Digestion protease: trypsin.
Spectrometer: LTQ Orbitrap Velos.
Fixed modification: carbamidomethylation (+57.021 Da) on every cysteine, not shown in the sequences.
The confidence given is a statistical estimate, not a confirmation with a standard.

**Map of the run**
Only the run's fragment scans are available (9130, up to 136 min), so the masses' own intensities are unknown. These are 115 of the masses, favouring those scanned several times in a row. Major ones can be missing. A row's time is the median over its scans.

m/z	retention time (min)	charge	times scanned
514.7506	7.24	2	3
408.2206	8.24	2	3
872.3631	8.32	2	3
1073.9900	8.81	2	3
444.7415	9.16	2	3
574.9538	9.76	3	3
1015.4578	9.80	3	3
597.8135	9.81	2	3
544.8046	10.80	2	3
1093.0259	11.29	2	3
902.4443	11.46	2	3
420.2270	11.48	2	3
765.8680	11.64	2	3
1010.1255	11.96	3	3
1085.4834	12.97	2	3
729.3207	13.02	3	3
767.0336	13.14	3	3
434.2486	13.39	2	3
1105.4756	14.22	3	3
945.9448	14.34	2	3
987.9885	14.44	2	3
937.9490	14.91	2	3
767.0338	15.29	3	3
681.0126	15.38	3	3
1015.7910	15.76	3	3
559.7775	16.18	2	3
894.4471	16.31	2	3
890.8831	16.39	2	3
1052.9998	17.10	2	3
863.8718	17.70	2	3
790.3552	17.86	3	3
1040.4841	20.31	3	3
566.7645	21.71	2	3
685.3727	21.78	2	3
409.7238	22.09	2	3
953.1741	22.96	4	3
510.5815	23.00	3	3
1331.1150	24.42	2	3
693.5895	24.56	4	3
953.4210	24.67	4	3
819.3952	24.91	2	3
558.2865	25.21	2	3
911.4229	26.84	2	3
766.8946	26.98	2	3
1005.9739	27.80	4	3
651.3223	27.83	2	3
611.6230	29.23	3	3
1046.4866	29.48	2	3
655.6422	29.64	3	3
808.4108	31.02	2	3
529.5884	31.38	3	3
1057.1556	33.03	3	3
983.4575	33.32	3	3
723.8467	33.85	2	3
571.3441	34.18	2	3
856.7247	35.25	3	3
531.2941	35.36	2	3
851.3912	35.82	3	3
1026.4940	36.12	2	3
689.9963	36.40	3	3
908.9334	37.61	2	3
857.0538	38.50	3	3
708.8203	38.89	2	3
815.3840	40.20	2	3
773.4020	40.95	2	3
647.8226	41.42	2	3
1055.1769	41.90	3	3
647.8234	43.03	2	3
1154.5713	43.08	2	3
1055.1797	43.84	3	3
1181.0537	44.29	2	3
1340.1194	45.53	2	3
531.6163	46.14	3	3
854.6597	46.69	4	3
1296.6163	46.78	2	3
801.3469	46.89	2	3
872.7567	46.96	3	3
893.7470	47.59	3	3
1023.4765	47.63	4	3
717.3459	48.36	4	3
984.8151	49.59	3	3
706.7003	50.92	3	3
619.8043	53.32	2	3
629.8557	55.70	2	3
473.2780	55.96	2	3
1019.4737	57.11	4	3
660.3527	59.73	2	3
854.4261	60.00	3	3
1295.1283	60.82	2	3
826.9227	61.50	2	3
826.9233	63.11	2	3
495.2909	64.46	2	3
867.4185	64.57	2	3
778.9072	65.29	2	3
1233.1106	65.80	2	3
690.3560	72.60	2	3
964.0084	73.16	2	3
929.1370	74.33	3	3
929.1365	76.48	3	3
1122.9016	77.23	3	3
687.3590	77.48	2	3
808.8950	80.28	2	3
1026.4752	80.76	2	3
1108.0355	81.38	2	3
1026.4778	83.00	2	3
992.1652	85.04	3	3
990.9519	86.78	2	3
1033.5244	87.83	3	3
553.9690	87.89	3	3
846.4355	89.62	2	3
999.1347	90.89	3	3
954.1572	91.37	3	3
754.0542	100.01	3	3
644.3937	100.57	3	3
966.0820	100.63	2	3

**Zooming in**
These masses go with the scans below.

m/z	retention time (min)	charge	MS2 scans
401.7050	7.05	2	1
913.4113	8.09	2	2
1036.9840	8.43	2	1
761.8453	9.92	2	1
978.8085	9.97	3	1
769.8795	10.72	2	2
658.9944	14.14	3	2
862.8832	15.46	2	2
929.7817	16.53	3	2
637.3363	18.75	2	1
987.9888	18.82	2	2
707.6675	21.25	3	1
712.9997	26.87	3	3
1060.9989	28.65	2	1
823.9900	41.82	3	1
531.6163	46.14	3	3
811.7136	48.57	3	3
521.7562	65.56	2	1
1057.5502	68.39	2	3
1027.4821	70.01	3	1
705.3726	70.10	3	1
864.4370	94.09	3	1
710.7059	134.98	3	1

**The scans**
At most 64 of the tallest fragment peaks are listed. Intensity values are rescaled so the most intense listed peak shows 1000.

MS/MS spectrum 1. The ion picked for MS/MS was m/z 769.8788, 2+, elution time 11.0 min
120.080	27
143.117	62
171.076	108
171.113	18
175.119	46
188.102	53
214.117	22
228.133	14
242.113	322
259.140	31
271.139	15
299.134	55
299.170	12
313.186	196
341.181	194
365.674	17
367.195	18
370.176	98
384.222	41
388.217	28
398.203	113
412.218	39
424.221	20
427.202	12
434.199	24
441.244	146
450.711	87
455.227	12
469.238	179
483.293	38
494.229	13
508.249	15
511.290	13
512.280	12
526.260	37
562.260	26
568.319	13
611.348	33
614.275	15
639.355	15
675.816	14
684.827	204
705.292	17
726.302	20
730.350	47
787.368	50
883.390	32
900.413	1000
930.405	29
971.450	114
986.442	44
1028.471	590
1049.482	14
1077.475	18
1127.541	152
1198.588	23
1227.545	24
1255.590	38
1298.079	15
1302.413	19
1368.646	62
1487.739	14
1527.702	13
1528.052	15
Ions assigned: 175.119 (y1 +R); 434.199 (y4 +SGD); 562.260 (y6 +GA); 730.350 (y8 +PA); 787.368 (y9 +G); 900.413 (y10 +P(+15.99)); 450.711 (y10^2+); 971.450 (y11 +A); 1028.471 (y12 +G); 1127.541 (y13 +V); 1198.588 (y14 +A); 1255.590 (y15 +G); 1368.646 (y16 +P(+15.99)); 684.827 (y16^2+); 171.113 (b2 +GI); 341.181 (b4 +P(+15.99)G); 412.218 (b5 +A); 511.290 (b6 +V); 883.390 (y10-NH3); 675.816 (y16-H2O^2+); 143.117 (a2); 313.186 (a4); 384.222 (a5); 483.293 (a6); 171.076 (internal P(+15.99)G); 228.133 (internal GAV); 242.113 (internal P(+15.99)GA); 299.134 (internal GAP(+15.99)G); 299.170 (internal AVGA); 398.203 (internal P(+15.99)GAVG); 469.238 (internal P(+15.99)GAVGA)
First choice: GIP(+15.99)GAVGAP(+15.99)GPAGASGDR (probable, 90%)

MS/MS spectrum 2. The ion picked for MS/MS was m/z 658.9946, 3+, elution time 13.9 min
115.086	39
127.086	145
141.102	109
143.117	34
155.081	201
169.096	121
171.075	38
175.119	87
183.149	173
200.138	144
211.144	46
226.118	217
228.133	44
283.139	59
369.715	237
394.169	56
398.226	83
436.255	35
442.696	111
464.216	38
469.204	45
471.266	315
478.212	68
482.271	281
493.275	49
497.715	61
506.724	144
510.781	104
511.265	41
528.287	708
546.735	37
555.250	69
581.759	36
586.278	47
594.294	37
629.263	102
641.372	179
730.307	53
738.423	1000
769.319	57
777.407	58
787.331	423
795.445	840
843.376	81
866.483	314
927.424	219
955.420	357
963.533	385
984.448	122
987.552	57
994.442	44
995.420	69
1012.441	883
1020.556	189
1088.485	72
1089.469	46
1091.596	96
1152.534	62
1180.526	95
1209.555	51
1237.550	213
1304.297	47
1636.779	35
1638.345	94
Ions assigned: 175.119 (y1 +R); 471.266 (y5); 528.287 (y6 +G); 641.372 (y7 +I); 738.423 (y8 +P); 369.715 (y8^2+); 795.445 (y9 +G); 398.226 (y9^2+); 866.483 (y10 +A); 963.533 (y11 +P); 482.271 (y11^2+); 1020.556 (y12 +G); 510.781 (y12^2+); 1091.596 (y13 +A); 629.263 (b6); 730.307 (b7 +T); 787.331 (b8 +G); 394.169 (b8^2+); 442.696 (b9^2+ +P); 955.420 (b10 +A); 478.212 (b10^2+); 1012.441 (b11 +G); 506.724 (b11^2+); 555.250 (b12^2+ +P); 1180.526 (b13 +A); 1237.550 (b14 +G); 511.265 (y6-NH3); 769.319 (b8-H2O); 469.204 (b10-H2O^2+); 995.420 (b11-NH3); 497.715 (b11-H2O^2+); 546.735 (b12-NH3^2+); 581.759 (b13-H2O^2+); 927.424 (a10); 984.448 (a11); 1152.534 (a13); 1209.555 (a14); 127.086 (internal GP-CO); 141.102 (internal PA-CO); 155.081 (internal GP); 169.096 (internal PA); 183.149 (internal PI-CO); 211.144 (internal PI); 226.118 (internal GPA); 283.139 (internal GPAG); 436.255 (internal PAGPI); 493.275 (internal PAGPIG)
First choice: NGDRGETGPAGPAGPIGPAGAR (secure, 99%)

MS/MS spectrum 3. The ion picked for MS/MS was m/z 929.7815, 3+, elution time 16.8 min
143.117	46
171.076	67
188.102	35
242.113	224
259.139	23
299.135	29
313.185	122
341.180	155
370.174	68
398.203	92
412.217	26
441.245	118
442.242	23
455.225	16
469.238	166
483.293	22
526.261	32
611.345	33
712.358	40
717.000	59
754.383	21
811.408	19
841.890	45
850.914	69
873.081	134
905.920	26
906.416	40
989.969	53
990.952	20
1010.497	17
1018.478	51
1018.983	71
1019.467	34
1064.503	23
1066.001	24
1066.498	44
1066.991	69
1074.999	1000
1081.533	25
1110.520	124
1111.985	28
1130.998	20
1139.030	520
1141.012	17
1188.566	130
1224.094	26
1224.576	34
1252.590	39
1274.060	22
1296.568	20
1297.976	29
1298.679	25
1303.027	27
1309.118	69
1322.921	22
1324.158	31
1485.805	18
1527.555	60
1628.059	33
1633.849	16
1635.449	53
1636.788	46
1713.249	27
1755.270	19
Ions assigned: 754.383 (y8); 811.408 (y9 +G); 1010.497 (y12 +GAA); 1081.533 (y13 +A); 712.358 (y16^2+ +RGE); 841.890 (y19^2+ +SGD); 905.920 (y21^2+ +GA); 989.969 (y23^2+ +PA); 1018.478 (y24^2+ +G); 1074.999 (y25^2+ +P(+15.99)); 1110.520 (y26^2+ +A); 1139.030 (y27^2+ +G); 1188.566 (y28^2+ +V); 1224.094 (y29^2+ +A); 1252.590 (y30^2+ +G); 1309.118 (y31^2+ +P(+15.99)); 873.081 (y31^3+); 341.180 (b4); 412.217 (b5 +A); 1066.001 (b26^2+); 1064.503 (y13-NH3); 1066.498 (y25-NH3^2+); 143.117 (a2); 313.185 (a4); 171.076 (internal P(+15.99)G); 242.113 (internal P(+15.99)GA); 299.135 (internal GAP(+15.99)G); 398.203 (internal P(+15.99)GAVG); 469.238 (internal P(+15.99)GAVGA); 906.416 (y21^2+ 13C); 1018.983 (y24^2+ 13C); 1066.991 (y25-NH3^2+ 13C)
First choice: GIP(+15.99)GAVGAP(+15.99)GPAGASGDRGEAGAAGPSGP(+15.99)AGPR (outside chance, 25%); alternatively GIP(+15.99)GAVGAP(+15.99)GPAGASGDRGEAGAAGPSGPAGP(+15.99)R (outside chance, 25%); alternatively GIP(+15.99)GAVGAP(+15.99)GPAGASGDRGEAGAAGP(+15.99)SGPAGPR (outside chance, 20%)
The site of the modification is ambiguous.

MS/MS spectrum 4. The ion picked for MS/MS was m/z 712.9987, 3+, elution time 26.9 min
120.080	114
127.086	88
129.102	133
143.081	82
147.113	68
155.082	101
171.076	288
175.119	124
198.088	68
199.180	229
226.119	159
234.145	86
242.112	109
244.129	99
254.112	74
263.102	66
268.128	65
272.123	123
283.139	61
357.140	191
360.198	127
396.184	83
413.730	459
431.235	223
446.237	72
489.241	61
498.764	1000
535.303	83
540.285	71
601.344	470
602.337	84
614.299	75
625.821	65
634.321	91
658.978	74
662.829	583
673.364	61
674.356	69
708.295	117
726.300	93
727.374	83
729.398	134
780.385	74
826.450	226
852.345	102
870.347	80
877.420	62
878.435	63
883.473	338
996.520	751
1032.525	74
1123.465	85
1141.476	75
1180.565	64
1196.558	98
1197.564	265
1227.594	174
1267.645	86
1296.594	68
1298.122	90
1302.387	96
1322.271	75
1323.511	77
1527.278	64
Ions assigned: 175.119 (y1 +R); 360.198 (y3 +GQ); 431.235 (y4 +A); 601.344 (y6 +GI); 729.398 (y7 +Q); 826.450 (y8 +P); 413.730 (y8^2+); 883.473 (y9 +G); 996.520 (y10 +P(+15.99)); 498.764 (y10^2+); 1267.645 (y13 +P(+15.99)GT); 634.321 (y13^2+); 726.300 (b9); 1141.476 (b14); 540.285 (y11-H2O^2+); 708.295 (b9-H2O); 852.345 (b11-H2O); 1123.465 (b14-H2O); 127.086 (internal GP-CO); 143.081 (internal P(+15.99)G-CO); 155.082 (internal GP); 171.076 (internal P(+15.99)G); 226.119 (internal PQ); 242.112 (internal P(+15.99)GA); 254.112 (internal P(+15.99)GT-H2O); 268.128 (internal P(+15.99)GP); 272.123 (internal P(+15.99)GT); 283.139 (internal GPQ); 357.140 (internal P(+15.99)GAD); 396.184 (internal P(+15.99)GPQ)
First choice: GSP(+15.99)GADGPAGSP(+15.99)GTP(+15.99)GPQGIAGQR (outside chance, 30%)

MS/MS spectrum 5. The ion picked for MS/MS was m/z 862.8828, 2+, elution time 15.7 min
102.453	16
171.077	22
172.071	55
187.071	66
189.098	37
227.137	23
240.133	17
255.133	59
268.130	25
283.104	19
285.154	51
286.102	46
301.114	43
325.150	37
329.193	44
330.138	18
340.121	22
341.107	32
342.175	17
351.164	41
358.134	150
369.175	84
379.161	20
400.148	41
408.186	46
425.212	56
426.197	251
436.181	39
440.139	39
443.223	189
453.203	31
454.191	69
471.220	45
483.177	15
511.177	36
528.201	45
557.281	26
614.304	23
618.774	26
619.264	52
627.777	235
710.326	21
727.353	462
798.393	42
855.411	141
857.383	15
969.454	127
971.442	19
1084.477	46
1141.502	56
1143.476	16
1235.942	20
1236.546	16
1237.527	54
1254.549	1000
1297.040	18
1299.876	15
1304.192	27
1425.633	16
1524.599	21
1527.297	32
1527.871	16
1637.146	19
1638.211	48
Ions assigned: 329.193 (y3 +GPR); 557.281 (y5 +PM); 614.304 (y6 +G); 727.353 (y7 +P(+15.99)); 798.393 (y8 +A); 855.411 (y9 +G); 969.454 (y10 +N); 1084.477 (y11 +D); 1141.502 (y12 +G); 1254.549 (y13 +P(+15.99)); 627.777 (y13^2+); 187.071 (b2 +GE); 301.114 (b3 +N); 358.134 (b4 +G); 471.220 (b5 +L); 710.326 (y7-NH3); 1236.546 (y13-H2O); 1237.527 (y13-NH3); 618.774 (y13-H2O^2+); 619.264 (y13-NH3^2+); 283.104 (b3-H2O); 340.121 (b4-H2O); 341.107 (b4-NH3); 453.203 (b5-H2O); 454.191 (b5-NH3); 330.138 (a4); 443.223 (a5); 171.077 (internal P(+15.99)G); 172.071 (internal NG); 227.137 (internal LP(+15.99)); 268.130 (internal P(+15.99)GP); 285.154 (internal NGL); 286.102 (internal P(+15.99)GD); 400.148 (internal P(+15.99)GDN); 528.201 (internal P(+15.99)GDNGA)
First choice: GENGLP(+15.99)GDNGAP(+15.99)GPMGPR (probable, 90%)

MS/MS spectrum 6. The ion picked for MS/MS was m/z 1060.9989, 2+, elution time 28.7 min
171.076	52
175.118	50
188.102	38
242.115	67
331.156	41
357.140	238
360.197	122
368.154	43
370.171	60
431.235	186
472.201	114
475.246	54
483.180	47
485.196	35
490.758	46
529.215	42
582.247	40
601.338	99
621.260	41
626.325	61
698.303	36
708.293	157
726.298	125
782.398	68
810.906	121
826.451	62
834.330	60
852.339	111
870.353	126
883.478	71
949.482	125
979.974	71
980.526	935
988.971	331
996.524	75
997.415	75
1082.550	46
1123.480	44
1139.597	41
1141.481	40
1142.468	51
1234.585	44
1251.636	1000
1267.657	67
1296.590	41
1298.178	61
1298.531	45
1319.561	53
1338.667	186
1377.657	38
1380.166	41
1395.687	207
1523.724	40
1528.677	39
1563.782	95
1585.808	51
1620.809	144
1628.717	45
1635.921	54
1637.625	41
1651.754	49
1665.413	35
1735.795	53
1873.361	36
Ions assigned: 175.118 (y1 +R); 360.197 (y3 +GQ); 431.235 (y4 +A); 601.338 (y6 +GI); 826.451 (y8 +PQ); 883.478 (y9 +G); 980.526 (y10 +P); 1251.636 (y13 +P(+15.99)GT); 626.325 (y13^2+); 1338.667 (y14 +S); 1395.687 (y15 +G); 1563.782 (y17 +PA); 782.398 (y17^2+); 1620.809 (y18 +G); 810.906 (y18^2+); 988.971 (y22^2+); 726.298 (b9); 870.353 (b11 +GS); 1141.481 (b14 +P(+15.99)GT); 979.974 (y22-H2O^2+); 368.154 (b5-H2O); 483.180 (b6-H2O); 708.293 (b9-H2O); 852.339 (b11-H2O); 171.076 (internal P(+15.99)G); 242.115 (internal P(+15.99)GA); 357.140 (internal P(+15.99)GAD)
First choice: GSP(+15.99)GADGPAGSP(+15.99)GTPGPQGIAGQR (favoured, 75%)

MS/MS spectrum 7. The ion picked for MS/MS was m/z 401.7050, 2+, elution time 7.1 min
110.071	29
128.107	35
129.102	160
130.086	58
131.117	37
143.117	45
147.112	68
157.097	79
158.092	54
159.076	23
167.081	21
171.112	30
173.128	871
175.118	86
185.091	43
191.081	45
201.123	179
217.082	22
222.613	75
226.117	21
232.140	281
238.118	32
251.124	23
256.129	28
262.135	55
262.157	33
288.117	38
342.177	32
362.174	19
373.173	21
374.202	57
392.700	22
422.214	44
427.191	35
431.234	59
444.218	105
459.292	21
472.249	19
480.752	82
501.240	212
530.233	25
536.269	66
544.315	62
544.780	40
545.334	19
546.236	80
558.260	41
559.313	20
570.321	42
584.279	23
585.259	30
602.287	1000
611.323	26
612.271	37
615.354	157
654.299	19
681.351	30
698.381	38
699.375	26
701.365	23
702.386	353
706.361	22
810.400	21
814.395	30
Ions assigned: 175.118 (y1 +R); 232.140 (y2 +G); 444.218 (y4 +PD); 222.613 (y4^2+); 501.240 (y5 +G); 251.124 (y5^2+); 602.287 (y6 +T); 201.123 (b2 +TV); 158.092 (y1-NH3); 427.191 (y4-NH3); 584.279 (y6-H2O); 585.259 (y6-NH3); 342.177 (y7-H2O^2+); 173.128 (a2); 392.700 (precursor-H2O^2+); 159.076 (internal TG); 238.118 (internal TGP-H2O); 256.129 (internal TGP)
First choice: TVTGPDGR (secure, 99%)

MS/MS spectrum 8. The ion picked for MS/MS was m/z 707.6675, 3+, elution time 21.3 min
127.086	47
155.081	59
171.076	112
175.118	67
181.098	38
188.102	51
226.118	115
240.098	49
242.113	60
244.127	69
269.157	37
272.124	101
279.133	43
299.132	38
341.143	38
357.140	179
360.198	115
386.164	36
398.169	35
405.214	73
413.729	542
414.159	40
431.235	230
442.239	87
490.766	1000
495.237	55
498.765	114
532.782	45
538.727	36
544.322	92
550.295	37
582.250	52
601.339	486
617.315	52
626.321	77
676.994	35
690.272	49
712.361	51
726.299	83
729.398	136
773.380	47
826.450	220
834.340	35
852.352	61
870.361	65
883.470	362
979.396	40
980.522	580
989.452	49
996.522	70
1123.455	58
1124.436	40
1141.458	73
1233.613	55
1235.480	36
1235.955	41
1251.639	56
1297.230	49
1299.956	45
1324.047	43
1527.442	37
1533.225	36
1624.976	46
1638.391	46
Ions assigned: 175.118 (y1 +R); 360.198 (y3 +GQ); 431.235 (y4 +A); 544.322 (y5 +I); 601.339 (y6 +G); 729.398 (y7 +Q); 826.450 (y8 +P); 413.729 (y8^2+); 883.470 (y9 +G); 442.239 (y9^2+); 980.522 (y10 +P); 490.766 (y10^2+); 1251.639 (y13 +P(+15.99)GT); 626.321 (y13^2+); 386.164 (b5); 726.299 (b9); 870.361 (b11 +GS); 405.214 (y8-NH3^2+); 617.315 (y13-H2O^2+); 240.098 (b3-H2O); 852.352 (b11-H2O); 1123.455 (b14-H2O); 127.086 (internal GP-CO); 155.081 (internal GP); 171.076 (internal P(+15.99)G); 226.118 (internal PQ); 242.113 (internal P(+15.99)GA); 272.124 (internal P(+15.99)GT); 341.143 (internal ADGP); 357.140 (internal P(+15.99)GAD); 414.159 (internal P(+15.99)GADG); 550.295 (internal PGPQGI)
First choice: GSP(+15.99)GADGPAGSP(+15.99)GTPGPQGIAGQR (favoured, 70%)

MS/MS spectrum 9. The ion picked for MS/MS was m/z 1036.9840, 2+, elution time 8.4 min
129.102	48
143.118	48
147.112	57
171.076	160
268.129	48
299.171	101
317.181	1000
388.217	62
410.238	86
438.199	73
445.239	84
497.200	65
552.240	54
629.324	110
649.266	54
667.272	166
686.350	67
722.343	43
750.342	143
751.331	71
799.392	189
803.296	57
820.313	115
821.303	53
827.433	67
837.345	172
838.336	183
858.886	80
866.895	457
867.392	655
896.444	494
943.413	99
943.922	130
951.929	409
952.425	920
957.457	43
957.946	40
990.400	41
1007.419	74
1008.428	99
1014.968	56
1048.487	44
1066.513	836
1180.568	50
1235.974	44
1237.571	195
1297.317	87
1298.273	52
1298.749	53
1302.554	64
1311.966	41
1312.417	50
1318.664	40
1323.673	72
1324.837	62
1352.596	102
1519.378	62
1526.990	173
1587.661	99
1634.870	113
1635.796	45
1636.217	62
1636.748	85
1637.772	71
Ions assigned: 147.112 (y1 +K); 317.181 (y3 +P(+15.99)G); 388.217 (y4 +A); 445.239 (y5 +G); 629.324 (y7 +PS); 686.350 (y8 +G); 799.392 (y9 +P(+15.99)); 896.444 (y10 +P); 1066.513 (y12 +P(+15.99)G); 1237.571 (y14 +GN); 866.895 (y19^2+); 951.929 (y21^2+ +P(+15.99)G); 722.343 (b8); 129.102 (y1-H2O); 299.171 (y3-H2O); 943.413 (y21-NH3^2+); 143.118 (a2); 171.076 (internal P(+15.99)G); 268.129 (internal P(+15.99)GP); 438.199 (internal P(+15.99)GPP(+15.99)G); 552.240 (internal P(+15.99)GPP(+15.99)GN); 867.392 (y19^2+ 13C); 943.922 (y21-NH3^2+ 13C); 952.425 (y21^2+ 13C)
First choice: GLP(+15.99)GPP(+15.99)GNNGNP(+15.99)GPP(+15.99)GPSGAP(+15.99)GK (favoured, 70%); alternatively GLP(+15.99)GP(+15.99)PGNNGNP(+15.99)GPP(+15.99)GPSGAP(+15.99)GK (outside chance, 5%)
The site of the modification is ambiguous.

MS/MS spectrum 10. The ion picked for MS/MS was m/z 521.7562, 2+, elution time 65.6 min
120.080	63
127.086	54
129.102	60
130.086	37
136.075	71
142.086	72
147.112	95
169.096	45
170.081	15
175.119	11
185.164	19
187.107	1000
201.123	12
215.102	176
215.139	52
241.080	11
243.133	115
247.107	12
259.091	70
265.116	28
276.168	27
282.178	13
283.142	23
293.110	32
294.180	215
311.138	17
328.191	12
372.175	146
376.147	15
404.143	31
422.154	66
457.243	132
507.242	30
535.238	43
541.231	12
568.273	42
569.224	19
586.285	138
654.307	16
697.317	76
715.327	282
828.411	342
Ions assigned: 147.112 (y1 +K); 294.180 (y2 +F); 457.243 (y3 +Y); 586.285 (y4 +E); 715.327 (y5 +E); 828.411 (y6 +I); 215.102 (b2 +DV); 129.102 (y1-H2O); 130.086 (y1-NH3); 276.168 (y2-H2O); 568.273 (y4-H2O); 697.317 (y5-H2O); 187.107 (a2); 215.139 (internal IE-CO); 241.080 (internal EE-H2O); 243.133 (internal IE); 259.091 (internal EE); 265.116 (internal EY-CO); 283.142 (internal YF-CO); 293.110 (internal EY); 311.138 (internal YF); 372.175 (internal IEE); 404.143 (internal EEY-H2O); 422.154 (internal EEY); 535.238 (internal IEEY); 569.224 (internal EEYF); 120.080 (imm F); 136.075 (imm Y)
First choice: DVIEEYFK (secure, 99%)

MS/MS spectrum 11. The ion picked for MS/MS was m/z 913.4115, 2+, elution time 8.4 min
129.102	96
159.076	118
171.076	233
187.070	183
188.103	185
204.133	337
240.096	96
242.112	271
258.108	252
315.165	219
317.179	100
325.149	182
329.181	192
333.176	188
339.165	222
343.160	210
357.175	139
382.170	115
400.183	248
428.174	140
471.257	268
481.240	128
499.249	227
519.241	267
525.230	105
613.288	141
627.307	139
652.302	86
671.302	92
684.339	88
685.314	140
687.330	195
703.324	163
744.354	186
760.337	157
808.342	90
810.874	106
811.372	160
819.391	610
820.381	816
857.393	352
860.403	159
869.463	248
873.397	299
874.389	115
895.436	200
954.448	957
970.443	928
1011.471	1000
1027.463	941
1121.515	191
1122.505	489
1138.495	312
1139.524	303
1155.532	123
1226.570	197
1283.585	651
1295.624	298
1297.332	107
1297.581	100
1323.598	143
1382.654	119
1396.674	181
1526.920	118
Ions assigned: 204.133 (y2 +GK); 333.176 (y3 +E); 519.241 (y5 +GE); 703.324 (y7 +PS); 760.337 (y8 +G); 873.397 (y9 +P(+15.99)); 970.443 (y10 +P); 1027.463 (y11 +G); 1155.532 (y12 +Q); 1226.570 (y13 +A); 1283.585 (y14 +G); 1382.654 (y15 +V); 820.381 (y18^2+ +P(+15.99)GS); 187.070 (b2 +GE); 671.302 (b8); 129.102 (y1-H2O); 315.165 (y3-H2O); 685.314 (y7-H2O); 1138.495 (y12-NH3); 811.372 (y18-H2O^2+); 525.230 (b6-H2O); 159.076 (a2); 240.096 (internal P(+15.99)GS-H2O); 242.112 (internal GPS); 258.108 (internal P(+15.99)GS); 325.149 (internal GPP(+15.99)G); 357.175 (internal P(+15.99)GSV)
First choice: GEP(+15.99)GSVGAQGPP(+15.99)GPSGEEGK (favoured, 70%); alternatively GEP(+15.99)GSVGAQGP(+15.99)PGPSGEEGK (outside chance, 5%)
The site of the modification is ambiguous.

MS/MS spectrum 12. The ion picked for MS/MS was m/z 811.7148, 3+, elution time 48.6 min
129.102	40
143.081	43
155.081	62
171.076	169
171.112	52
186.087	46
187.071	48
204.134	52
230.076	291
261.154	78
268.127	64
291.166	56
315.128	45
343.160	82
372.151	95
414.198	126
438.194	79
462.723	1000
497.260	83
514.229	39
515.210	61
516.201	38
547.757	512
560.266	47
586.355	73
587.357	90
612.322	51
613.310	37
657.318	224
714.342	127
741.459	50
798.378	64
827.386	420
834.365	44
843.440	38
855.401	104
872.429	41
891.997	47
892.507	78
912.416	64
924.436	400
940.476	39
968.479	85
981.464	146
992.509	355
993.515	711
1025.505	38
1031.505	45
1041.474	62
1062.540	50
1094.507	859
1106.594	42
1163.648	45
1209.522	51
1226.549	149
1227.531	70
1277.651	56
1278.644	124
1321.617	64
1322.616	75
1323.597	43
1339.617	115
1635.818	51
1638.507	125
Ions assigned: 204.134 (y2 +GK); 261.154 (y3 +G); 560.266 (y6 +P(+15.99)GE); 657.318 (y7 +P); 714.342 (y8 +G); 827.386 (y9 +P(+15.99)); 414.198 (y9^2+); 924.436 (y10 +P); 462.723 (y10^2+); 981.464 (y11 +G); 1094.507 (y12 +P(+15.99)); 547.757 (y12^2+); 1031.505 (y22^2+); 187.071 (b2 +GE); 315.128 (b3 +Q); 372.151 (b4 +G); 1041.474 (b11); 1226.549 (b13 +QG); 1339.617 (b14 +L); 129.102 (y1-H2O); 1209.522 (b13-NH3); 1321.617 (b14-H2O); 143.081 (internal P(+15.99)G-CO); 155.081 (internal GP); 171.076 (internal P(+15.99)G); 171.112 (internal GL); 186.087 (internal QG); 268.127 (internal GPP(+15.99)); 438.194 (internal P(+15.99)GPP(+15.99)G); 1322.616 (b14-H2O 13C)
First choice: GEQGPP(+15.99)GPTGFQGLP(+15.99)GPP(+15.99)GPP(+15.99)GEGGK (favoured, 65%)

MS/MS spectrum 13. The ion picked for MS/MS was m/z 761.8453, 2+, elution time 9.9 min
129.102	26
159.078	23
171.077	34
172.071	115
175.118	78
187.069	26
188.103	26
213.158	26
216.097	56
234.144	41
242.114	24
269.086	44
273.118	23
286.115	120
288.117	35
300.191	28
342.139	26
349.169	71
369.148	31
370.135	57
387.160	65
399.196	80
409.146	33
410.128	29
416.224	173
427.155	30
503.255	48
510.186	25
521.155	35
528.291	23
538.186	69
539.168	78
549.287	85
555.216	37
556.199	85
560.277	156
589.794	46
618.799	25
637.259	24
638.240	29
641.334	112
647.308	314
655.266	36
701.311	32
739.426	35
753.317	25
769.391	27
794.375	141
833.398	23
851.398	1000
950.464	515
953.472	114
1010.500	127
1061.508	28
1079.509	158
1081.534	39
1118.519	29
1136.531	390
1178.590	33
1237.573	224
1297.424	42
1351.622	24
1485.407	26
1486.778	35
Ions assigned: 175.118 (y1 +R); 416.224 (y4 +P(+15.99)GA); 503.255 (y5 +S); 560.277 (y6 +G); 647.308 (y7 +S); 794.375 (y8 +F); 851.398 (y9 +G); 950.464 (y10 +V); 1079.509 (y11 +E); 1136.531 (y12 +G); 1237.573 (y13 +T); 1351.622 (y14 +N); 172.071 (b2 +NG); 286.115 (b3 +N); 387.160 (b4 +T); 399.196 (y4-NH3); 1118.519 (y12-H2O); 269.086 (b3-NH3); 369.148 (b4-H2O); 370.135 (b4-NH3); 427.155 (b5-NH3); 555.216 (b6-H2O); 556.199 (b6-NH3); 655.266 (b7-NH3); 171.077 (internal P(+15.99)G); 187.069 (internal GE); 188.103 (internal NT-CO); 216.097 (internal NT); 242.114 (internal P(+15.99)GA); 273.118 (internal GNT); 288.117 (internal TGE)
First choice: NGNTGEVGFSGSP(+15.99)GAR (favoured, 70%)

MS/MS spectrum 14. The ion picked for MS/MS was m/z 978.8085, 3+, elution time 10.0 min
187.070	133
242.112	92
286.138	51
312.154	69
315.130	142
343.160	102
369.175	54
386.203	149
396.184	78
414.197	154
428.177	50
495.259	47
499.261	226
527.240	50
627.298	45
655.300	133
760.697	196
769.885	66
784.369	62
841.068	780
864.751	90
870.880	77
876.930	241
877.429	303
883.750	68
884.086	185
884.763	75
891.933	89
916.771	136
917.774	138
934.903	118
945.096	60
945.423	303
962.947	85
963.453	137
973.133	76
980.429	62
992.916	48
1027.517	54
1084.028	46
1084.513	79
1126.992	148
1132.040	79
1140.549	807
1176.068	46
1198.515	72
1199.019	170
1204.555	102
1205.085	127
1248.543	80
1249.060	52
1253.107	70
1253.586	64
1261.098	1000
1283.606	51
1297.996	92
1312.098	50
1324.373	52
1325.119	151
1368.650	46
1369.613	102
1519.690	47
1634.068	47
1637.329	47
Ions assigned: 876.930 (y19^2+); 962.947 (y21^2+ +GD); 1084.028 (y24^2+ +GGK); 1140.549 (y25^2+ +P(+15.99)); 1176.068 (y26^2+ +A); 1261.098 (y28^2+ +P(+15.99)G); 1325.119 (y30^2+ +GA); 883.750 (y30^3+); 916.771 (y31^3+ +V); 187.070 (b2 +GE); 286.138 (b3 +V); 343.160 (b4 +G); 414.197 (b5 +A); 527.240 (b6 +P(+15.99)); 655.300 (b8 +GA); 1132.040 (y25-NH3^2+); 396.184 (b5-H2O); 386.203 (a5); 973.133 (precursor-NH3^3+); 242.112 (internal GAP(+15.99)); 369.175 (internal PP(+15.99)GT); 877.429 (y19^2+ 13C); 884.086 (y30^3+ 13C); 963.453 (y21^2+ 13C)
First choice: GEVGAP(+15.99)GAP(+15.99)GGKGDSGAP(+15.99)GERGPP(+15.99)GTAGIP(+15.99)GAR (outside chance, 35%)

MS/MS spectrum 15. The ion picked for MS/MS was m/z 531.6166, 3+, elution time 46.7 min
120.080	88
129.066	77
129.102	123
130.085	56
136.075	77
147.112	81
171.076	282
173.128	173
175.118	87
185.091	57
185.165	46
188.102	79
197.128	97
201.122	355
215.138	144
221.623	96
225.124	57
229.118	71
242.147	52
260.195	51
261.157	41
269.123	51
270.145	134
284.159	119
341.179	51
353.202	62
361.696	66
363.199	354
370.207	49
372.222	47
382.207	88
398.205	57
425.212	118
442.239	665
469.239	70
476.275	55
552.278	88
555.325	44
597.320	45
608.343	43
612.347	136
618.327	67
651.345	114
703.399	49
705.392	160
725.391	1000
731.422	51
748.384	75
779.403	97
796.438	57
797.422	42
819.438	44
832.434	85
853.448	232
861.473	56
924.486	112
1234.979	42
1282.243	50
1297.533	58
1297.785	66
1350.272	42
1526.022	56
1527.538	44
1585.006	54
Ions assigned: 175.118 (y1 +R); 442.239 (y4 +P(+15.99)GP); 221.623 (y4^2+); 555.325 (y5 +L); 612.347 (y6 +G); 725.391 (y7 +P(+15.99)); 363.199 (y7^2+); 796.438 (y8 +A); 853.448 (y9 +G); 924.486 (y10 +A); 597.320 (y13^2+ +P(+15.99)GV); 129.066 (b2 +GA); 797.422 (b10); 425.212 (y4-NH3); 269.123 (b4-H2O); 382.207 (b5-H2O); 552.278 (b7-H2O); 651.345 (b8-H2O); 779.403 (b10-H2O); 171.076 (internal P(+15.99)G); 185.091 (internal AP(+15.99)); 270.145 (internal P(+15.99)GV); 284.159 (internal GLP(+15.99)); 341.179 (internal GLP(+15.99)G); 398.205 (internal P(+15.99)GVAG); 469.239 (internal P(+15.99)GVAGA)
First choice: GATGLP(+15.99)GVAGAP(+15.99)GLP(+15.99)GPR (favoured, 70%)

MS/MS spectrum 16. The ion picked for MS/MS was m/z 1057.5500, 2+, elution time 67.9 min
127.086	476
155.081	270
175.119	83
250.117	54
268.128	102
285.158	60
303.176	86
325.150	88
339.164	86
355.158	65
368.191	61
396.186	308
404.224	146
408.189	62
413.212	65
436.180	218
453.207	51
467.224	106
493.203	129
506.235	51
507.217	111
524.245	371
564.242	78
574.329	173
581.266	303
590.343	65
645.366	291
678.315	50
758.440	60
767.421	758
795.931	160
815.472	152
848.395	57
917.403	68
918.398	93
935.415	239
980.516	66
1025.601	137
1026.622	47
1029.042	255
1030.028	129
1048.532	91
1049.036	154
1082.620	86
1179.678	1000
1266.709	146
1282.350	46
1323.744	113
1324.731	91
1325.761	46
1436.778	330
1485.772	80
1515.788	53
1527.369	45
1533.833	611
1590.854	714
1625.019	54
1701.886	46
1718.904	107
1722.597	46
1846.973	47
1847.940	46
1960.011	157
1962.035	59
Ions assigned: 175.119 (y1 +R); 303.176 (y3 +GA); 404.224 (y4 +T); 574.329 (y6 +GL); 645.366 (y7 +A); 758.440 (y8 +I); 815.472 (y9 +G); 1025.601 (y11 +PL); 1082.620 (y12 +G); 1179.678 (y13 +P); 590.343 (y13^2+); 1266.709 (y14 +S); 1323.744 (y15 +G); 1436.778 (y16 +P(+15.99)); 1533.833 (y17 +P); 767.421 (y17^2+); 1590.854 (y18 +G); 795.931 (y18^2+); 1718.904 (y19 +Q); 1846.973 (y21 +GA); 1960.011 (y22 +P(+15.99)); 980.516 (y22^2+); 1029.042 (y23^2+ +P); 155.081 (b2 +GP); 268.128 (b3 +P(+15.99)); 325.150 (b4 +G); 396.186 (b5 +A); 524.245 (b6 +Q); 581.266 (b7 +G); 678.315 (b8 +P); 848.395 (b10 +P(+15.99)G); 935.415 (b11 +S); 1701.886 (y19-NH3); 250.117 (b3-H2O); 506.235 (b6-H2O); 507.217 (b6-NH3); 564.242 (b7-NH3); 917.403 (b11-H2O); 918.398 (b11-NH3); 127.086 (a2); 368.191 (a5); 1048.532 (precursor-H2O^2+); 1049.036 (precursor-NH3^2+); 339.164 (internal PP(+15.99)GA); 355.158 (internal PP(+15.99)GS); 467.224 (internal PP(+15.99)GAQ)
First choice: GPP(+15.99)GAQGPP(+15.99)GSPGPLGIAGLTGAR (probable, 90%)

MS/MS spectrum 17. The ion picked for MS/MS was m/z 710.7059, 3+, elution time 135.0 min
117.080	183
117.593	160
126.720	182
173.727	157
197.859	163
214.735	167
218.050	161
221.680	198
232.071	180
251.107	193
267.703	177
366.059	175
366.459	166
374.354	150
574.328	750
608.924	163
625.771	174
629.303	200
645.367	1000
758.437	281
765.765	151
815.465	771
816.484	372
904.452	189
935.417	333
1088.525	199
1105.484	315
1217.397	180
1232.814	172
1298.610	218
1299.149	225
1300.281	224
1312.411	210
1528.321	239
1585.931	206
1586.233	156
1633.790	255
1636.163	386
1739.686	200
Ions assigned: 574.328 (y6); 645.367 (y7 +A); 815.465 (y9 +GI); 935.417 (b11); 1105.484 (b13 +P(+15.99)G)
First choice: GPP(+15.99)GAQGPP(+15.99)GSP(+15.99)GPLGIAGLTGAR (outside chance, 30%)

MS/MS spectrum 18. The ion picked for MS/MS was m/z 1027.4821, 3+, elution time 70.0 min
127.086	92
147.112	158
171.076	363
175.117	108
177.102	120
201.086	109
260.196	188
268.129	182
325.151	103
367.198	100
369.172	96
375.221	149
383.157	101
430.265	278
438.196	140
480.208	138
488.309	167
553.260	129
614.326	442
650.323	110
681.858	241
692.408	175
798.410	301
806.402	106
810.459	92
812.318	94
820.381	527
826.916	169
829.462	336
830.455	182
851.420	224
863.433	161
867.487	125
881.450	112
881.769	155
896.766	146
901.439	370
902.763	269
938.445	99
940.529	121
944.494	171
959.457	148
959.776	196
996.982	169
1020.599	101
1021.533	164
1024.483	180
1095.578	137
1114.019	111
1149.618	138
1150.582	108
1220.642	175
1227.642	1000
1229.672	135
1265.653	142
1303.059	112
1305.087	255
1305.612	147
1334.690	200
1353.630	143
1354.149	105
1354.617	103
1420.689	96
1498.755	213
Ions assigned: 175.117 (y1 +R); 692.408 (y6); 829.462 (y7 +H); 944.494 (y8 +D); 1227.642 (y11 +PSV); 614.326 (y11^2+); 1498.755 (y14 +P(+15.99)GT); 798.410 (y15^2+ +P); 826.916 (y16^2+ +G); 959.457 (y29^3+); 1024.483 (b11); 1353.630 (b28^2+); 177.102 (a2); 268.129 (internal P(+15.99)GP); 325.151 (internal GPP(+15.99)G); 369.172 (internal PP(+15.99)GT); 383.157 (internal P(+15.99)GPD); 438.196 (internal P(+15.99)GPP(+15.99)G); 480.208 (internal PP(+15.99)GPD); 553.260 (internal P(+15.99)GPDGL)
First choice: GFP(+15.99)GPP(+15.99)GPDGLP(+15.99)GSM(+15.99)GPP(+15.99)GTPSVDHGFLVTR (outside chance, 25%); alternatively GFP(+15.99)GP(+15.99)P(+15.99)GPDGLP(+15.99)GSMGPP(+15.99)GTPSVDHGFLVTR (outside chance, 10%)
The site of the modification is ambiguous.

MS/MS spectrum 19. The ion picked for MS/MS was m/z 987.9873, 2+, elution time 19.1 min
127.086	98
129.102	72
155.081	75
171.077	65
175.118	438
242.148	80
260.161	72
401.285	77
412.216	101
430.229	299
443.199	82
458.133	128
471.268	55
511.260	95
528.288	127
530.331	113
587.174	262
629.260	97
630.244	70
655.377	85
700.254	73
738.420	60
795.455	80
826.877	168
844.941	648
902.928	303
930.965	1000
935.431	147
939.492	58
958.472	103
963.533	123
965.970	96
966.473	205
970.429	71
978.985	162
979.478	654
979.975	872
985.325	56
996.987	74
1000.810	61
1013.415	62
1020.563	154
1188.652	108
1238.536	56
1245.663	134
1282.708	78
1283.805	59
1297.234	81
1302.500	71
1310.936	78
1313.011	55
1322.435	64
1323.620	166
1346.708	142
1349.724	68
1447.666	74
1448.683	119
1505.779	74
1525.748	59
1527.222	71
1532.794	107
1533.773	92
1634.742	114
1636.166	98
Same neutral mass as scan 2, in a different charge state, but 5 min later. Shared peaks include scan 2's b6, y1, y5, y6, y8, y9, y11 and y12.
Ions assigned: 175.118 (y1 +R); 471.268 (y5); 528.288 (y6 +G); 738.420 (y8 +PI); 795.455 (y9 +G); 963.533 (y11 +PA); 1020.563 (y12 +G); 1188.652 (y14 +PA); 1245.663 (y15 +G); 1346.708 (y16 +T); 1532.794 (y18 +GE); 844.941 (y19^2+ +R); 930.965 (y21^2+ +GD); 443.199 (b4); 629.260 (b6 +GE); 1447.666 (b16); 511.260 (y6-NH3); 978.985 (precursor-H2O^2+); 979.478 (precursor-NH3^2+); 127.086 (internal GP-CO); 155.081 (internal GP); 979.975 (precursor-NH3^2+ 13C)
First choice: NGDRGETGPAGPAGPIGPAGAR (secure, 99%)

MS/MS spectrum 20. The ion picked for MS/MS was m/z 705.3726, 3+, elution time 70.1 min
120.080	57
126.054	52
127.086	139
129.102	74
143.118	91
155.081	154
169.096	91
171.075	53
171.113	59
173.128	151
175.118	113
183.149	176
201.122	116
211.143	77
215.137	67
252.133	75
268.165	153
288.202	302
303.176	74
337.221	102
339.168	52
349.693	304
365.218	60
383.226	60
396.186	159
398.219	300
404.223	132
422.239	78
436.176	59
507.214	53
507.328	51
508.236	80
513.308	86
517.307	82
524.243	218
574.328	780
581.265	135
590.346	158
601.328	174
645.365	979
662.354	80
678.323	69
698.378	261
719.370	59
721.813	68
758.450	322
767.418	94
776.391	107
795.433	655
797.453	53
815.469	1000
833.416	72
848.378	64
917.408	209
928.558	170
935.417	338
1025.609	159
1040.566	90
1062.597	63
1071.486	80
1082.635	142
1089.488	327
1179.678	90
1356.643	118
Same neutral mass as scan 16, at another charge, but 2 min later. Recurring here: that scan's y7, y8, y9, y11, y12, y13, y13^2+ and y17^2+.
Ions assigned: 175.118 (y1 +R); 303.176 (y3 +GA); 404.223 (y4 +T); 517.307 (y5 +L); 574.328 (y6 +G); 645.365 (y7 +A); 758.450 (y8 +I); 815.469 (y9 +G); 928.558 (y10 +L); 1025.609 (y11 +P); 513.308 (y11^2+); 1082.635 (y12 +G); 1179.678 (y13 +P); 590.346 (y13^2+); 767.418 (y17^2+); 155.081 (b2 +GP); 396.186 (b5 +P(+15.99)GA); 524.243 (b6 +Q); 581.265 (b7 +G); 678.323 (b8 +P); 848.378 (b10 +P(+15.99)G); 935.417 (b11 +S); 1089.488 (b13 +PG); 1356.643 (b16 +PLG); 797.453 (y9-H2O); 507.214 (b6-NH3); 917.408 (b11-H2O); 1071.486 (b13-H2O); 127.086 (a2); 143.118 (internal LG-CO); 171.075 (internal P(+15.99)G); 171.113 (internal LG); 183.149 (internal PL-CO); 211.143 (internal PL); 215.137 (internal LT); 252.133 (internal PGP); 268.165 (internal GPL); 365.218 (internal PGPL); 422.239 (internal PGPLG)
First choice: GPP(+15.99)GAQGPP(+15.99)GSPGPLGIAGLTGAR (uncertain, 60%)

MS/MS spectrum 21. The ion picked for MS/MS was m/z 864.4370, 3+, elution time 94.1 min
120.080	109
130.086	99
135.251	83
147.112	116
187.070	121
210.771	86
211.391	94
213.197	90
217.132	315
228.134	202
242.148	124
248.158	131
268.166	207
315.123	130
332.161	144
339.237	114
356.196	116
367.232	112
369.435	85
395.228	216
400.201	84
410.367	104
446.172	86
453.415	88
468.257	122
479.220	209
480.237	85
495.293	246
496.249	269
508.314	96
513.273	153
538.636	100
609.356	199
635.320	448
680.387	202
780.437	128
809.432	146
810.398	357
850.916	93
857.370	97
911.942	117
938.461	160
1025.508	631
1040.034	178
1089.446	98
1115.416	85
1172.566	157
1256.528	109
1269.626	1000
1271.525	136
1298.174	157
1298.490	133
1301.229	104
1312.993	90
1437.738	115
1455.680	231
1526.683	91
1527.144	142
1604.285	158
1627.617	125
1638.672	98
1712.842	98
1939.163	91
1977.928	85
Ions assigned: 147.112 (y1 +K); 248.158 (y2 +T); 395.228 (y3 +F); 508.314 (y4 +L); 609.356 (y5 +T); 680.387 (y6 +A); 809.432 (y7 +E); 938.461 (y8 +E); 1025.508 (y9 +S); 1172.566 (y10 +F); 1269.626 (y11 +P); 635.320 (y11^2+); 1455.680 (y13 +GE); 1040.034 (y19^2+); 400.201 (b4); 513.273 (b5 +L); 780.437 (b8 +PGL); 130.086 (y1-NH3); 496.249 (b5-NH3); 187.070 (internal EG); 228.134 (internal NL); 268.166 (internal LPG); 367.232 (internal PGLV); 495.293 (internal PGLVQ); 120.080 (imm F)
First choice: GAR(+0.98)NLPGLVQEGEPFSEEATLFTK (favoured, 65%); alternatively GARN(+0.98)LPGLVQEGEPFSEEATLFTK (outside chance, 30%)
The site of the modification is ambiguous.

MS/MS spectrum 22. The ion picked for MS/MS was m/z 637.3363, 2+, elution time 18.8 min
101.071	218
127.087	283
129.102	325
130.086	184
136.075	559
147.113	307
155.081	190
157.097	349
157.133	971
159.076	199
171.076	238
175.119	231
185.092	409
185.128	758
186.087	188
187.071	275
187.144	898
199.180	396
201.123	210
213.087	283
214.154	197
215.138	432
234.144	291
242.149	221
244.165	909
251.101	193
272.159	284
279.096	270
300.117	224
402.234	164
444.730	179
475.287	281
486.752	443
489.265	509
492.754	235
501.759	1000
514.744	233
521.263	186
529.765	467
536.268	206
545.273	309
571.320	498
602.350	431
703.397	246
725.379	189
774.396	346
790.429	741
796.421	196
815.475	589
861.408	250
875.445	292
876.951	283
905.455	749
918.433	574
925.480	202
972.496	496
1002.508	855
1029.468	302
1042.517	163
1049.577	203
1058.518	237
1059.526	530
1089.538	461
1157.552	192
Ions assigned: 147.113 (y1 +K); 244.165 (y2 +P); 402.234 (y4 +SA); 489.265 (y5 +S); 602.350 (y6 +I); 774.396 (y8 +GN(+0.98)); 875.445 (y9 +T); 972.496 (y10 +P); 486.752 (y10^2+); 1059.526 (y11 +S); 215.138 (b2 +TL); 129.102 (y1-H2O); 130.086 (y1-NH3); 521.263 (y11-H2O^2+); 187.144 (a2)
First choice: TLSPTGN(+0.98)ISSAPK (secure, 98%)

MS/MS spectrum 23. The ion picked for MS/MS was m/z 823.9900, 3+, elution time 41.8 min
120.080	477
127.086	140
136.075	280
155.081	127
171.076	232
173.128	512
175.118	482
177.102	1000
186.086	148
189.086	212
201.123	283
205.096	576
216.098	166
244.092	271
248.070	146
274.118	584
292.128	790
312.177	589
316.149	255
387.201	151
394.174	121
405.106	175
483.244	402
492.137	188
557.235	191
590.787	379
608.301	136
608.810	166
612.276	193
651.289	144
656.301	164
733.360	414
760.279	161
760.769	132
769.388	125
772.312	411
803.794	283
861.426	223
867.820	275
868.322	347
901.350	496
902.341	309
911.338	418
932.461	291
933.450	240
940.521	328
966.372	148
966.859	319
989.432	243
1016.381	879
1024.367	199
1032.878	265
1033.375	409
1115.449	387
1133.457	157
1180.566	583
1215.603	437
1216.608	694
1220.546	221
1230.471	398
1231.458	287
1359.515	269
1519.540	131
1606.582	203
Ions assigned: 175.118 (y1 +R); 312.177 (y2 +H); 483.244 (y4 +GN); 612.276 (y5 +E); 772.312 (y6 +C); 901.350 (y7 +E); 1016.381 (y8 +D); 1115.449 (y9 +V); 1230.471 (y10 +D); 1359.515 (y11 +E); 1519.540 (y12 +C); 760.279 (y12^2+); 1606.582 (y13 +S); 803.794 (y13^2+); 867.820 (y15^2+ +GA); 911.338 (y16^2+ +S); 1032.878 (y18^2+ +DQ); 205.096 (b2 +GF); 292.128 (b3 +S); 902.341 (y16-H2O^2+); 966.372 (y17-H2O^2+); 966.859 (y17-NH3^2+); 1024.367 (y18-NH3^2+); 274.118 (b3-H2O); 387.201 (b4-H2O); 177.102 (a2); 173.128 (internal SL-CO); 201.123 (internal SL); 216.098 (internal QS); 244.092 (internal DQ); 248.070 (internal SC); 316.149 (internal SLD); 405.106 (internal CED); 492.137 (internal SCED); 120.080 (imm F); 868.322 (y15^2+ 13C); 1033.375 (y18^2+ 13C)
First choice: GFSLDQSGASCEDVDECEGNHR at M+1 (favoured, 80%); alternatively GFSLDQ(+0.98)SGASCEDVDECEGNHR (outside chance, 10%)
The extra dalton could be deamidation or an isotope peak.

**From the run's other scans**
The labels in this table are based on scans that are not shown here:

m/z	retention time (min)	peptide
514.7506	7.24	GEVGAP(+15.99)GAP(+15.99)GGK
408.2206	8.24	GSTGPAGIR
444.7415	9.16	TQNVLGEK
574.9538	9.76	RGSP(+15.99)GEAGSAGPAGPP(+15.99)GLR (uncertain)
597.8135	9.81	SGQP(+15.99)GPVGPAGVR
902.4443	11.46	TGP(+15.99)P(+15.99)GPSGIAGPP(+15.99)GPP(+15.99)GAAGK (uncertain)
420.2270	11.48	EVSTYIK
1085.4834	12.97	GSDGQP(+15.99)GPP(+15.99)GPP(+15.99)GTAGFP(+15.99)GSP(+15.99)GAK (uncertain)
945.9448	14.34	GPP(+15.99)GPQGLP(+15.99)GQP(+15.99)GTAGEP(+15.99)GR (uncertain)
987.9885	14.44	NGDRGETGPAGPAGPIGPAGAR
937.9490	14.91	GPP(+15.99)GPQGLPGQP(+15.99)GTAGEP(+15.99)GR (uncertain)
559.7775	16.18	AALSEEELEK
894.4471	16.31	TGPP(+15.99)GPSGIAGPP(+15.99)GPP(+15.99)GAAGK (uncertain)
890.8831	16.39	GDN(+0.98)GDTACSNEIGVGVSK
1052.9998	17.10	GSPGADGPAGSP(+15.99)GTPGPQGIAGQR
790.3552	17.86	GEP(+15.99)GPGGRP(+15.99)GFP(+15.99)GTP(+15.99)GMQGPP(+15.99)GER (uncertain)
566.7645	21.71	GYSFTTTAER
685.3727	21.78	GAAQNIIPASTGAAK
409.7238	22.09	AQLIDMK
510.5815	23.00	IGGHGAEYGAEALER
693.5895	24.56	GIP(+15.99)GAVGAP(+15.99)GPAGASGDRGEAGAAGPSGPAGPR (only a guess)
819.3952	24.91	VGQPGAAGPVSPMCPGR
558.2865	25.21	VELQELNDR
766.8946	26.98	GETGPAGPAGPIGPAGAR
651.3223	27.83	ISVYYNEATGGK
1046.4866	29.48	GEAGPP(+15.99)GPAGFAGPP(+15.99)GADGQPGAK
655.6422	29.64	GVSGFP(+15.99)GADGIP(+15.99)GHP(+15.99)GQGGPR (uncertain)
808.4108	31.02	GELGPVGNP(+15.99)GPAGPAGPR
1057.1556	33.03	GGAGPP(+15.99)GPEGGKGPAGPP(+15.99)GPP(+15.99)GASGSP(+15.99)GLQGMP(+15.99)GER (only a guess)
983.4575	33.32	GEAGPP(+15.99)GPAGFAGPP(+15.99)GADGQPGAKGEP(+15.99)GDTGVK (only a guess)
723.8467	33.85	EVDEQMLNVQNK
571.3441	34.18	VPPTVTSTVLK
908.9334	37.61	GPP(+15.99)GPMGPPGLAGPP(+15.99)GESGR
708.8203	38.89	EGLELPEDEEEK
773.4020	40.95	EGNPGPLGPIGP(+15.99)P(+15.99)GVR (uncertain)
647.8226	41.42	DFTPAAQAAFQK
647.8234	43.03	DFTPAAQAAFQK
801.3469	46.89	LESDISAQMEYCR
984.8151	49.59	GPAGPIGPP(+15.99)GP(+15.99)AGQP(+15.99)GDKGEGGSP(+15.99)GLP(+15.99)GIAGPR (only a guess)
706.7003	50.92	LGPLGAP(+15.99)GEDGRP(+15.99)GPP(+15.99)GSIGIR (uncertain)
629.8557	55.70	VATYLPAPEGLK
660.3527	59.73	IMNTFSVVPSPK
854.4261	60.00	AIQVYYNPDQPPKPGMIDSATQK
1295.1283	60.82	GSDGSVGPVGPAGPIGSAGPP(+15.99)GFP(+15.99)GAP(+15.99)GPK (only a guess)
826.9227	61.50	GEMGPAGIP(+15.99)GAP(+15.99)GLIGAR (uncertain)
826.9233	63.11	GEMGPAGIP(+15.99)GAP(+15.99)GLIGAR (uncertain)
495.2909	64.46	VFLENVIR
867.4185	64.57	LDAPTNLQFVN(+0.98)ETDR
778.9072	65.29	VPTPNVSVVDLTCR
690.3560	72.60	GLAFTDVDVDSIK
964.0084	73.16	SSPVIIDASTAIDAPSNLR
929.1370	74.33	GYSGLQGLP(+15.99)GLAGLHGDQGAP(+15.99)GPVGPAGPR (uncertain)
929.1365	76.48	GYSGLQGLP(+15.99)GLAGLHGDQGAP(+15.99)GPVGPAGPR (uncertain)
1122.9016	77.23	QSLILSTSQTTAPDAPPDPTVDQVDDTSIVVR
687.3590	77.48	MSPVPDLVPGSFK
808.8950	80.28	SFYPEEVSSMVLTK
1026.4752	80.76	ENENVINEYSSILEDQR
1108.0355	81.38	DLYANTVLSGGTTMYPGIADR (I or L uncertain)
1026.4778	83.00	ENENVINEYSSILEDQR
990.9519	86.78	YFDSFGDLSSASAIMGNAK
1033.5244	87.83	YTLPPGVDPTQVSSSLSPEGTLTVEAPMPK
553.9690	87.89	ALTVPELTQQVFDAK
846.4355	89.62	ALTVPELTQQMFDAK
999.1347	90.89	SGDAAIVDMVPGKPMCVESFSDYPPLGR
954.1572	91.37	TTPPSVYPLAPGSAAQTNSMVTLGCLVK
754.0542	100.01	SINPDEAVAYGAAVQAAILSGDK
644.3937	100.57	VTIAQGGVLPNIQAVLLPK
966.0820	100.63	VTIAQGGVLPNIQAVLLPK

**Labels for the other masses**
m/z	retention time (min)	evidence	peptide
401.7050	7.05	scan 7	TVTGPDGR
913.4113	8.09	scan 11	GEP(+15.99)GSVGAQGPP(+15.99)GPSGEEGK (uncertain)
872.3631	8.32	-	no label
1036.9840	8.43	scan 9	GLP(+15.99)GPP(+15.99)GNNGNP(+15.99)GPP(+15.99)GPSGAP(+15.99)GK (uncertain)
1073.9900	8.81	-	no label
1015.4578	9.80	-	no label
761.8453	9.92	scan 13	NGNTGEVGFSGSP(+15.99)GAR (uncertain)
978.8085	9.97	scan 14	GEVGAP(+15.99)GAP(+15.99)GGKGDSGAP(+15.99)GERGPP(+15.99)GTAGIP(+15.99)GAR (only a guess)
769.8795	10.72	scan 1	GIP(+15.99)GAVGAP(+15.99)GPAGASGDR
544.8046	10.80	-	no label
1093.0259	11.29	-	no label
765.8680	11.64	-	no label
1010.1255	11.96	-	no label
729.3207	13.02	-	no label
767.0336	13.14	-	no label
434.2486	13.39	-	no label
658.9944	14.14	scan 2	NGDRGETGPAGPAGPIGPAGAR
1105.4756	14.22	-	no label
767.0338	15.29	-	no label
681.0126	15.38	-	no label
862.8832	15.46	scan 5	GENGLP(+15.99)GDNGAP(+15.99)GPMGPR
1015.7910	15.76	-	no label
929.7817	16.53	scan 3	GIP(+15.99)GAVGAP(+15.99)GPAGASGDRGEAGAAGPSGP(+15.99)AGPR (only a guess)
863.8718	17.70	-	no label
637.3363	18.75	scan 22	TLSPTGN(+0.98)ISSAPK
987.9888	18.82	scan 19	NGDRGETGPAGPAGPIGPAGAR
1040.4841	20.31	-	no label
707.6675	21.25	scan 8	GSP(+15.99)GADGPAGSP(+15.99)GTPGPQGIAGQR (uncertain)
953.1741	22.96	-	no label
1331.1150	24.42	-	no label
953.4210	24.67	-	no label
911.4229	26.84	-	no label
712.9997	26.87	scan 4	GSP(+15.99)GADGPAGSP(+15.99)GTP(+15.99)GPQGIAGQR (only a guess)
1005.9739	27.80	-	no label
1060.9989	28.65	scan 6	GSP(+15.99)GADGPAGSP(+15.99)GTPGPQGIAGQR (uncertain)
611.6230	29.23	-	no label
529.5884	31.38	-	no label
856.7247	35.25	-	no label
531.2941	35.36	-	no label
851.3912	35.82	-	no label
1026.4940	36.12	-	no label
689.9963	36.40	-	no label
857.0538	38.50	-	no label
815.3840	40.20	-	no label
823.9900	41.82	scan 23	GFSLDQSGASCEDVDECEGNHR at M+1 (uncertain)
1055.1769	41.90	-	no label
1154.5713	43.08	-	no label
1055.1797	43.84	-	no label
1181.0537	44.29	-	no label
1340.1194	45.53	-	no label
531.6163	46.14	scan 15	GATGLP(+15.99)GVAGAP(+15.99)GLP(+15.99)GPR (uncertain)
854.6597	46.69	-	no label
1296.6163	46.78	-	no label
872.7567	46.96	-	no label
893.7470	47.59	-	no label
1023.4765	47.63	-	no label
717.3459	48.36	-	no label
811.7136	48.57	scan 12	GEQGPP(+15.99)GPTGFQGLP(+15.99)GPP(+15.99)GPP(+15.99)GEGGK (uncertain)
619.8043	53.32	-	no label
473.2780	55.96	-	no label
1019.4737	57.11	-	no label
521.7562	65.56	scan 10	DVIEEYFK
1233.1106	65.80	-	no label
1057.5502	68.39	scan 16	GPP(+15.99)GAQGPP(+15.99)GSPGPLGIAGLTGAR
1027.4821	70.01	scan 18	GFP(+15.99)GPP(+15.99)GPDGLP(+15.99)GSM(+15.99)GPP(+15.99)GTPSVDHGFLVTR (only a guess)
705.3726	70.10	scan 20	GPP(+15.99)GAQGPP(+15.99)GSPGPLGIAGLTGAR (uncertain)
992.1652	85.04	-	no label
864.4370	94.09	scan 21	GAR(+0.98)NLPGLVQEGEPFSEEATLFTK (site uncertain)
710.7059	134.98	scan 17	GPP(+15.99)GAQGPP(+15.99)GSP(+15.99)GPLGIAGLTGAR (only a guess)